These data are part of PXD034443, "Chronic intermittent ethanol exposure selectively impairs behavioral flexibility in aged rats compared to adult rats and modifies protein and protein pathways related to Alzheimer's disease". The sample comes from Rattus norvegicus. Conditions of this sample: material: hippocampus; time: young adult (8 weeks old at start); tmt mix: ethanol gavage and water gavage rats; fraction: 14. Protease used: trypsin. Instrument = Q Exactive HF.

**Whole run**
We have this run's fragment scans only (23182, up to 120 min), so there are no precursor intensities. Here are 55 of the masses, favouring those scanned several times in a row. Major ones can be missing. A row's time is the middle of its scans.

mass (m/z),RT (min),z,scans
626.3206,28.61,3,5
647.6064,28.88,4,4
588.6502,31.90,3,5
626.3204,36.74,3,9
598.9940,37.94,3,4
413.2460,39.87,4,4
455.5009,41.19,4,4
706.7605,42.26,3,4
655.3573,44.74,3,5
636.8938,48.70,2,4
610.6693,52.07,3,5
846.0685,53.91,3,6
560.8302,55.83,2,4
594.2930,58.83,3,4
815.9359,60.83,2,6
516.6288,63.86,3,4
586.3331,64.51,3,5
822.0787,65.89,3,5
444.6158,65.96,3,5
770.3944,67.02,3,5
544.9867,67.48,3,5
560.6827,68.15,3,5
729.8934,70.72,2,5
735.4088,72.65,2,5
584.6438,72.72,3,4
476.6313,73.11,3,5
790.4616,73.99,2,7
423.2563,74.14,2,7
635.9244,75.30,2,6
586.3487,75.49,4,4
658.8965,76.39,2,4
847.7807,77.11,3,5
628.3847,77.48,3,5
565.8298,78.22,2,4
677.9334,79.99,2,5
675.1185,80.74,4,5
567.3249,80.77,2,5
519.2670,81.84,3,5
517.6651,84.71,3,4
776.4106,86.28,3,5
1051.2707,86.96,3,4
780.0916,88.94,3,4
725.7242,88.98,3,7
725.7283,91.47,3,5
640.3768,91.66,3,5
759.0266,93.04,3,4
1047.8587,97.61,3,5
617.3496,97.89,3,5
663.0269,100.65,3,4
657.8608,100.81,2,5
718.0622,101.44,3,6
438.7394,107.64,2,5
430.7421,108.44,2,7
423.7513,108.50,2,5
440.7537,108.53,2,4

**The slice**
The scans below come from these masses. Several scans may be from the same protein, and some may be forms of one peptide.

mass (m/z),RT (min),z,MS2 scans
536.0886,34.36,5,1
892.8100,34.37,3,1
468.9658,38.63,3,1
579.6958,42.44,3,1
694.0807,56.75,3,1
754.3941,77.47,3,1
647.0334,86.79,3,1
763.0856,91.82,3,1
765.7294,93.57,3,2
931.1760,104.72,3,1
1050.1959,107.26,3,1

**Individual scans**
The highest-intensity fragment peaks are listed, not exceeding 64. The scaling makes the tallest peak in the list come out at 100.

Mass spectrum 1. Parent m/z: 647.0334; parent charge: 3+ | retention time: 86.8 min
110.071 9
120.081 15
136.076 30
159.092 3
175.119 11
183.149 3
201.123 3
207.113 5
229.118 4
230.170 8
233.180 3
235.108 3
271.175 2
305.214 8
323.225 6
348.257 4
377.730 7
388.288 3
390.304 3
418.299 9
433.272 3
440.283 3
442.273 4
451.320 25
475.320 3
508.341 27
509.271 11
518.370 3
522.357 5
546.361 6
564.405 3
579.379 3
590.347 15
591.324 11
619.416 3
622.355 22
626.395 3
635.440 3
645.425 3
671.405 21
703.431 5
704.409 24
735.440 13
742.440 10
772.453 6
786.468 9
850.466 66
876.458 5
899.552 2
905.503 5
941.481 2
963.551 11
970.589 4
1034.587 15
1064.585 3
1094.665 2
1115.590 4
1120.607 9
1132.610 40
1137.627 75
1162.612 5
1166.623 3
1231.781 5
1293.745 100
Suggested sequence: [+304.2071]-GM[+15.9949]LLDLAYAYGK[+304.2071] (prob. 0.99)
Source protein: FAST kinase domain-containing protein 4 (Tbrg4, Q5M9G9)
Fragment annotation:
imm(Y): 136.076
tag ion: 305.214
y1: 451.320
y2: 508.341
b2: 509.271
b3: 622.355
y3: 671.405
b4: 735.440
y4: 742.440
b5-CH4SO: 786.468
b5: 850.466
b6-CH4SO: 899.552
y5: 905.503
b6: 963.551
b7-CH4SO: 970.589
b7: 1034.587

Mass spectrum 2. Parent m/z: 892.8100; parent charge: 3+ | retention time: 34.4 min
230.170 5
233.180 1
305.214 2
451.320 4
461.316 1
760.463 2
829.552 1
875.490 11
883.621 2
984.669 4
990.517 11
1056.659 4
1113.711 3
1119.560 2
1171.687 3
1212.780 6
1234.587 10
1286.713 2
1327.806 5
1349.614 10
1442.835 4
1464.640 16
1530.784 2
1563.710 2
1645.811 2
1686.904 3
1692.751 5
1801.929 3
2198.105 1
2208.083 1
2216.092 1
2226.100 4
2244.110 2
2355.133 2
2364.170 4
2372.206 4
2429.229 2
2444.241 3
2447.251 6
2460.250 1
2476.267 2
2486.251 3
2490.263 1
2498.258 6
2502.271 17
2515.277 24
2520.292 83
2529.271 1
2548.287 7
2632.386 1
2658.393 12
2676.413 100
Suggested sequence: [+304.2071]-RVAEDDEDDDVETK[+304.2071]K[+304.2071] (prob. 0.99)
Source protein: Prothymosin alpha (Ptma, P06302)
Fragment annotation:
tag ion: 305.214
y1: 451.320
b1: 461.316
b4: 760.463
b5: 875.490
y2: 883.621
y3: 984.669
b6: 990.517
y4: 1113.711
b7: 1119.560
y5: 1212.780
b8: 1234.587
y6: 1327.806
b9: 1349.614
y7: 1442.835
b10: 1464.640
b11: 1563.710
y9: 1686.904
b12: 1692.751
y10: 1801.929
y14-H2O: 2198.105
b14-H2O: 2208.083
y14: 2216.092
b14: 2226.100
parent: 2676.413

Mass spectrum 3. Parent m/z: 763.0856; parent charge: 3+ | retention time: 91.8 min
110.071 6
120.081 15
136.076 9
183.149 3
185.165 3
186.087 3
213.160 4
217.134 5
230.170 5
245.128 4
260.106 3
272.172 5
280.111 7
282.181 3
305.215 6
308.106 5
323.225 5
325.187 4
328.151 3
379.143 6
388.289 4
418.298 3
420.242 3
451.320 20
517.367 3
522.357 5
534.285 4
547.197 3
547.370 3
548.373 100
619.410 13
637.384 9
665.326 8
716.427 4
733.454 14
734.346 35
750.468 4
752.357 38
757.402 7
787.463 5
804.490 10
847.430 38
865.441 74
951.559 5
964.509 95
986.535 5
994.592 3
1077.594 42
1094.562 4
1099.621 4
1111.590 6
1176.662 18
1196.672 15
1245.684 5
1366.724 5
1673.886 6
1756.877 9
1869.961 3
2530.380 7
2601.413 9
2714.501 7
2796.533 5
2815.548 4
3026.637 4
Suggested sequence: [+304.2071]-DNMSIVLVC[+57.0215]FANAPK[+304.2071] (prob. 0.99)
Source protein: Protein phosphatase 1B (Ppm1b, P35815)
Fragment annotation:
imm(F): 120.081
int. IV-CO: 185.165
int. AN: 186.087
int. IV: 213.160
int. VC[+57.0215]: 260.106
int. C[+57.0215]F-CO: 280.111
tag ion: 305.215
int. C[+57.0215]F: 308.106
int. C[+57.0215]FA: 379.143
b1: 420.242
y1: 451.320
b2: 534.285
y2: 548.373
y3: 619.410
b3: 665.326
y4-NH3: 716.427
y4: 733.454
b4-H2O: 734.346
b4: 752.357
y5-NH3: 787.463
y5: 804.490
b5-H2O: 847.430
b5: 865.441
y6: 951.559
b6: 964.509
b7: 1077.594
y7-NH3: 1094.562
y7: 1111.590
b8: 1176.662

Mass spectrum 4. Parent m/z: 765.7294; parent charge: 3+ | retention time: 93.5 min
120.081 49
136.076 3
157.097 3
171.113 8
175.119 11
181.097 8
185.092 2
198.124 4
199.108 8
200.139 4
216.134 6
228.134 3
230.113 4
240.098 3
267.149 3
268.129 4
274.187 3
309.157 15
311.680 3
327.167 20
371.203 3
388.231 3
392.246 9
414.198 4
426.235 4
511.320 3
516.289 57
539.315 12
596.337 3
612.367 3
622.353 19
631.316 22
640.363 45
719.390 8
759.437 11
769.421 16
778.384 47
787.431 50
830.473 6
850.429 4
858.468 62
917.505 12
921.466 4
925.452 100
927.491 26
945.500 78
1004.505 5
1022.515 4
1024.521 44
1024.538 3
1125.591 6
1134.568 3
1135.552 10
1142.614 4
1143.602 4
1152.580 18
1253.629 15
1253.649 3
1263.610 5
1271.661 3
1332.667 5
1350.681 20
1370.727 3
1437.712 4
Suggested sequence: [+304.2071]-SFTFASPTQVFFDGANVR (prob. 0.99)
Source protein: ATP synthase F(1) complex subunit delta, mitochondrial (Atp5f1d, P35434)
Fragment annotation:
imm(F): 120.081
int. SP-CO: 157.097
int. PT-CO: 171.113
y1: 175.119
int. PT-H2O: 181.097
int. SP: 185.092
int. PT: 199.108
int. QV-CO: 200.139
int. QV: 228.134
int. TQ: 230.113
y2: 274.187
int. PTQ-H2O: 309.157
int. PTQ: 327.167
y3-NH3: 371.203
y3: 388.231
b1: 392.246
int. SPTQ: 414.198
int. PTQV: 426.235
a2: 511.320
y5: 516.289
b2: 539.315
a3: 612.367
b3-H2O: 622.353
y6: 631.316
b3: 640.363
a4: 759.437
b4-H2O: 769.421
y7: 778.384
b4: 787.431
a5: 830.473
b5: 858.468
a6: 917.505
y8: 925.452
b6-H2O: 927.491
b6: 945.500
y9: 1024.521
b7-H2O: 1024.538
b8-H2O: 1125.591
y10-H2O: 1134.568
y10-NH3: 1135.552
b8: 1143.602
y10: 1152.580
y11: 1253.629
b9-H2O: 1253.649
b9: 1271.661
y12-H2O: 1332.667
y12: 1350.681
b10: 1370.727
y13: 1437.712

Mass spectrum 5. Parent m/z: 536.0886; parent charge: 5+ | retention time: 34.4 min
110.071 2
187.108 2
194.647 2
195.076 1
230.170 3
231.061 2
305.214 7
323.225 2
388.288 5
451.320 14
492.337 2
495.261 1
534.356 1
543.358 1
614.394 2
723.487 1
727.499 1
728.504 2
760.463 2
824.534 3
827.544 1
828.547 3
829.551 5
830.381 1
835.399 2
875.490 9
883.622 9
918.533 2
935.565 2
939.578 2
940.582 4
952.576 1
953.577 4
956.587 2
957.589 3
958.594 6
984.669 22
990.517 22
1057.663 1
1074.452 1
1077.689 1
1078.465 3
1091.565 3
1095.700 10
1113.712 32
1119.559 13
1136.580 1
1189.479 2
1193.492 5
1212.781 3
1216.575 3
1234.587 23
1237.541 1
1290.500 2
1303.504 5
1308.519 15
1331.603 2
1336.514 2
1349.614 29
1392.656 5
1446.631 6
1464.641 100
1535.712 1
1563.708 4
Same neutral mass as scan 2, in a different charge state and at about the same time. Shared peaks include scan 2's b9, b10, b11, y1, y2, y3, y4 and y5.
Suggested sequence: [+304.2071]-RVAEDDEDDDVETK[+304.2071]K[+304.2071] (prob. 0.99)
Source protein: Prothymosin alpha (Ptma, P06302)
Fragment annotation:
int. DD: 231.061
tag ion: 305.214
y1: 451.320
int. TK[+304.2071]: 534.356
b2-NH3: 543.358
b3-NH3: 614.394
b4: 760.463
b5: 875.490
y2: 883.622
y3: 984.669
b6: 990.517
a7: 1091.565
y4-H2O: 1095.700
y4: 1113.712
b7: 1119.559
y5: 1212.781
b8-H2O: 1216.575
b8: 1234.587
b9-H2O: 1331.603
b9: 1349.614
b10-H2O: 1446.631
b10: 1464.641
a11: 1535.712
b11: 1563.708

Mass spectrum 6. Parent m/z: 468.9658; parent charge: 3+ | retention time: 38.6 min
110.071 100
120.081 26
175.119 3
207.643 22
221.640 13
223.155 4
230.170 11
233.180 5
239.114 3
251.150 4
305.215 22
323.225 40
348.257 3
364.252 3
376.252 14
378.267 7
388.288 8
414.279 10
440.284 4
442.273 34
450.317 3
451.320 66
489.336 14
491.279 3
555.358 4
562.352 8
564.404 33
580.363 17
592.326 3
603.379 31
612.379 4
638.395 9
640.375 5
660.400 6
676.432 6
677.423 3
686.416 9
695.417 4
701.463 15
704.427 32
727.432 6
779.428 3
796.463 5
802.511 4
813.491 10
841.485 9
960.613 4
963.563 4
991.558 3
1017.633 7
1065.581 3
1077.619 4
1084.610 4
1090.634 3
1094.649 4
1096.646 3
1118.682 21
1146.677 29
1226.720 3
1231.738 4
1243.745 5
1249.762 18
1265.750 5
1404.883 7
Suggested sequence: [+304.2071]-ALNTHLK[+304.2071] (prob. 0.99)
Source protein: tRNA pseudouridine synthase (Pusl1, A0A8I6A202)
Fragment annotation:
imm(H): 110.071
int. HL-CO: 223.155
int. TH: 239.114
int. HL: 251.150
tag ion: 305.215
a1: 348.257
b1: 376.252
y1: 451.320
b2: 489.336
y2: 564.404
b3: 603.379
a4: 676.432
b4-H2O: 686.416
y3: 701.463
b4: 704.427
y4: 802.511
a5: 813.491
b5: 841.485
parent: 1404.883

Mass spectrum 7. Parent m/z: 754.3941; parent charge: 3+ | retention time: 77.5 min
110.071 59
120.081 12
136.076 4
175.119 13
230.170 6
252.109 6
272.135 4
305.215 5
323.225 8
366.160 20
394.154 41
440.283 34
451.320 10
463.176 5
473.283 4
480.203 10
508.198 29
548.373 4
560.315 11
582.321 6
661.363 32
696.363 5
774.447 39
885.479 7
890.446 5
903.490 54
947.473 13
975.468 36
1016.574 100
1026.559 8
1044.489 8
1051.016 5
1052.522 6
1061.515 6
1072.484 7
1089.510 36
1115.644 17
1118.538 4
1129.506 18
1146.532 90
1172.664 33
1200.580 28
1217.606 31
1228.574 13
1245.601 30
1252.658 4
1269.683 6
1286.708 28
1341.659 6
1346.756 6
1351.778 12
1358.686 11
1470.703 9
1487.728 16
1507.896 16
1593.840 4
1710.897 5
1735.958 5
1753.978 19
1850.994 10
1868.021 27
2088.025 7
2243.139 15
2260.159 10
Suggested sequence: [+304.2071]-C[+57.0215]LHN[-17.0265]YNGVLEITSALNR (prob. 0.60); alternatively [+304.2071]-C[+57.0215]LHNYN[-17.0265]GVLEITSALNR (prob. 0.10)
Source protein: Ras-specific guanine nucleotide-releasing factor 2 (Rasgrf2, Q99JE4), if the peptide is right
Fragment annotation under the best match:
imm(H): 110.071
imm(Y): 136.076
y1: 175.119
y2-NH3: 272.135
tag ion: 305.215
y4: 473.283
y5: 560.315
y6: 661.363
y7: 774.447
y8-H2O: 885.479
y8: 903.490
a5: 947.473
b5: 975.468
y9: 1016.574
a6: 1061.515
b6-NH3: 1072.484
b6: 1089.510
y10: 1115.644
a7: 1118.538
b7-NH3: 1129.506
b7: 1146.532
y11: 1172.664
a8: 1217.606
b8-NH3: 1228.574
b8: 1245.601
y12-NH3: 1269.683
y12: 1286.708
b9-NH3: 1341.659
b9: 1358.686
b10-NH3: 1470.703
b10: 1487.728

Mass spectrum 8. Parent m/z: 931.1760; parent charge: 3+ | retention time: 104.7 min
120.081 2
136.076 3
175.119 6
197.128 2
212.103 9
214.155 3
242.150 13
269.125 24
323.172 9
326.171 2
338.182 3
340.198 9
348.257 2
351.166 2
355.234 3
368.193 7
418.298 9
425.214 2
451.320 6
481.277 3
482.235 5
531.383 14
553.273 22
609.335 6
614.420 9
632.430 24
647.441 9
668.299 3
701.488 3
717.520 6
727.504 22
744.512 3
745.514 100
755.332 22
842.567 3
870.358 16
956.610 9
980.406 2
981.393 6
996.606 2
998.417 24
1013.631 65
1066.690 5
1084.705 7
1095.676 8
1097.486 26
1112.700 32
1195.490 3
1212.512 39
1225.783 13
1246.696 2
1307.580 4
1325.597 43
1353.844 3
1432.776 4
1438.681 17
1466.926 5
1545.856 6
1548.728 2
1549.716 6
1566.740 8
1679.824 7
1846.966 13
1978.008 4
Suggested sequence: [+304.2071]-LITLPNGVLQILDVQDSDAGSYR (prob. 0.99)
Source protein: Immunoglobulin superfamily, DCC subclass, member 4 (Igdcc4, A0ABK0LS12)
Fragment annotation:
imm(Y): 136.076
y1: 175.119
int. PN: 212.103
int. LQ-CO: 214.155
int. LQ: 242.150
int. PNG: 269.125
y2: 338.182
int. LQI: 355.234
int. PNGV: 368.193
b1: 418.298
y3: 425.214
int. PNGVL: 481.277
y4: 482.235
b2: 531.383
y5: 553.273
int. PNGVLQ: 609.335
b3-H2O: 614.420
b3: 632.430
y6: 668.299
a4: 717.520
b4-H2O: 727.504
b4: 745.514
y7: 755.332
b5: 842.567
y8: 870.358
b6: 956.610
y9-H2O: 980.406
y9-NH3: 981.393
b7-NH3: 996.606
y9: 998.417
b7: 1013.631
a8: 1084.705
b8-NH3: 1095.676
y10: 1097.486
b8: 1112.700
y11-NH3: 1195.490
y11: 1212.512
b9: 1225.783
y12-H2O: 1307.580
y12: 1325.597
b10: 1353.844
y13: 1438.681
b11: 1466.926
y14-H2O: 1548.728
y14-NH3: 1549.716
y14: 1566.740
y15: 1679.824

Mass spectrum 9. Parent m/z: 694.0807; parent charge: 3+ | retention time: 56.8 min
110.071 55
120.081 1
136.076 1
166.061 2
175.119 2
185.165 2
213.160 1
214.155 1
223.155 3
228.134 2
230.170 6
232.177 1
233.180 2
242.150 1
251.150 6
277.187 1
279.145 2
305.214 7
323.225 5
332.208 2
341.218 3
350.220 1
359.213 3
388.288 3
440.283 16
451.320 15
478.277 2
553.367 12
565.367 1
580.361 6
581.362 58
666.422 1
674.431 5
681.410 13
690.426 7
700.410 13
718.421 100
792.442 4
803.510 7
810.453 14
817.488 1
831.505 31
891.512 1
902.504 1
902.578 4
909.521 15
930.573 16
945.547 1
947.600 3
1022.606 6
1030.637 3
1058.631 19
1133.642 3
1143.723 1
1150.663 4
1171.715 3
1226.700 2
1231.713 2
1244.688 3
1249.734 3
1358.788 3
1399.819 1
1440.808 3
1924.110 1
Suggested sequence: [+304.2071]-YIHLVQIVETEK[+304.2071] (prob. 0.99)
Source protein: Ras-specific guanine nucleotide-releasing factor 2 (Rasgrf2, Q99JE4)
Fragment annotation:
imm(H): 110.071
imm(Y): 136.076
int. LV-CO: 185.165
int. LV: 213.160
int. QI-CO: 214.155
int. IH-CO: 223.155
int. VQ: 228.134
int. QI: 242.150
int. IH: 251.150
tag ion: 305.214
int. LVQ: 341.218
int. HLV: 350.220
a1: 440.283
y1: 451.320
int. HLVQ: 478.277
a2: 553.367
y2: 580.361
b2: 581.362
y3: 681.410
a3: 690.426
b9(2+): 700.410
b3: 718.421
y4-H2O: 792.442
a4: 803.510
y4: 810.453
b4: 831.505
y5-H2O: 891.512
a5: 902.578
y5: 909.521
b5: 930.573
y6: 1022.606
a6: 1030.637
b6: 1058.631
y7-NH3: 1133.642
a7: 1143.723
y7: 1150.663
b7: 1171.715
y8-H2O: 1231.713
y8: 1249.734
b9: 1399.819

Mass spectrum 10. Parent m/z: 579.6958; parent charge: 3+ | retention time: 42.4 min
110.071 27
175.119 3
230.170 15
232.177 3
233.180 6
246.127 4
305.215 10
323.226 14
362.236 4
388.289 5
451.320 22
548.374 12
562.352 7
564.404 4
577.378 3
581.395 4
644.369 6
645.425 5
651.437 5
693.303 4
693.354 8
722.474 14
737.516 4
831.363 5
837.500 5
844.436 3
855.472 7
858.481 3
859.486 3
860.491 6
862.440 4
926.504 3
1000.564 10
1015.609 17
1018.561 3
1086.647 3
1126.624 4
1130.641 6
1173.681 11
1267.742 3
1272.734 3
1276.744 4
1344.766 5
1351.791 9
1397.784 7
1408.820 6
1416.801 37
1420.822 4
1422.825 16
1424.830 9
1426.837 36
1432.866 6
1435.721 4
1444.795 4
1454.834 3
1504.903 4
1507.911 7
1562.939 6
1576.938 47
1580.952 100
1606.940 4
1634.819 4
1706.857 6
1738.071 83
Suggested sequence: [+304.2071]-K[+304.2071]YDASLK[+304.2071] (prob. 0.90)
Source protein: Golgin B1 (Golgb1, G3V6A8)
Fragment annotation:
tag ion: 305.215
y1: 451.320
y2: 564.404
y3: 651.437
y4: 722.474
b1: 737.516
y5: 837.500
y6: 1000.564
b3: 1015.609
b4: 1086.647
b5: 1173.681

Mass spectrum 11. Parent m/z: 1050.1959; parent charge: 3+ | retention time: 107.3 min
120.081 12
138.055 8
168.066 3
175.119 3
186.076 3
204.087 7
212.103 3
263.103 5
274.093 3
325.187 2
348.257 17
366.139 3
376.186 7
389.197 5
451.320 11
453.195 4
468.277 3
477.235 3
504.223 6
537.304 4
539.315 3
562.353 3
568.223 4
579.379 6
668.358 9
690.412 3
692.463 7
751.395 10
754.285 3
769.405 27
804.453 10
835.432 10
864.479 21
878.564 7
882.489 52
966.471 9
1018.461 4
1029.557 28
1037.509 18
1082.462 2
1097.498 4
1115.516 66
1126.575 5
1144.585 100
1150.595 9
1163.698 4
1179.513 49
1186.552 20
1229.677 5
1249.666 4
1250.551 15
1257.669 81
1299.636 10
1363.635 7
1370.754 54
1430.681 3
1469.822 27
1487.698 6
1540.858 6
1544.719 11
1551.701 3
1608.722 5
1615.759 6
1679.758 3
Suggested sequence: [+304.2071]-YAETLFDILVAGGMLAPGGTLADDM[+15.9949]MR (prob. 0.60); alternatively [+304.2071]-YAETLFDILVAGGMLAPGGTLADDMM[+15.9949]R (prob. 0.40)
Source protein: eIF5-mimic protein 2 (Bzw1, Q6P7P5)
Fragment annotation under the best match:
imm(F): 120.081
y1: 175.119
int. PGG: 212.103
int. FD: 263.103
int. LFD: 376.186
y3-CH4SO: 389.197
y3: 453.195
b1: 468.277
int. TLFD: 477.235
y9-H2O(2+): 504.223
b2: 539.315
y4: 568.223
b3: 668.358
b4-H2O: 751.395
y6: 754.285
b4: 769.405
b5-H2O: 864.479
b5: 882.489
y10-CH4SO: 1018.461
b6: 1029.557
y10: 1082.462
y11-CH4SO: 1115.516
b7-H2O: 1126.575
b7: 1144.585
y11: 1179.513
y12-CH4SO: 1186.552
a8: 1229.677
y12: 1250.551
b8: 1257.669
y13-CH4SO: 1299.636
y13: 1363.635
b9: 1370.754
y14-CH4SO: 1430.681
b10: 1469.822
y15-CH4SO: 1487.698
b11: 1540.858
y16-CH4SO: 1544.719
y15: 1551.701
y16: 1608.722
y17-CH4SO: 1615.759
y17: 1679.758

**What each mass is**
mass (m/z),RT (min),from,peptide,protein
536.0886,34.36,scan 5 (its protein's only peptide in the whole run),[+304.2071]-RVAEDDEDDDVETK[+304.2071]K[+304.2071],Ptma (rests on one peptide)
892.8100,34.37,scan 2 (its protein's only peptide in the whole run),[+304.2071]-RVAEDDEDDDVETK[+304.2071]K[+304.2071],Ptma (rests on one peptide)
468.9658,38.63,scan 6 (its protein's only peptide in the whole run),[+304.2071]-ALNTHLK[+304.2071],Pusl1 (rests on one peptide)
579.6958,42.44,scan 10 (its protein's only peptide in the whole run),[+304.2071]-K[+304.2071]YDASLK[+304.2071],Golgb1 (rests on one peptide)
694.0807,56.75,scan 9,[+304.2071]-YIHLVQIVETEK[+304.2071],Rasgrf2
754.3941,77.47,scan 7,[+304.2071]-C[+57.0215]LHN[-17.0265]YNGVLEITSALNR (uncertain),"Rasgrf2, if the peptide is right"
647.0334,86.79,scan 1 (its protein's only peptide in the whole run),[+304.2071]-GM[+15.9949]LLDLAYAYGK[+304.2071],Tbrg4 (rests on one peptide)
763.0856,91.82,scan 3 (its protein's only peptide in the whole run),[+304.2071]-DNMSIVLVC[+57.0215]FANAPK[+304.2071],Ppm1b (rests on one peptide)
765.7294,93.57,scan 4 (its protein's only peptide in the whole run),[+304.2071]-SFTFASPTQVFFDGANVR,Atp5f1d (rests on one peptide)
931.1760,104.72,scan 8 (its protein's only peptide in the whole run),[+304.2071]-LITLPNGVLQILDVQDSDAGSYR,Igdcc4 (rests on one peptide)
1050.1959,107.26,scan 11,[+304.2071]-YAETLFDILVAGGMLAPGGTLADDM[+15.9949]MR (site uncertain),Bzw1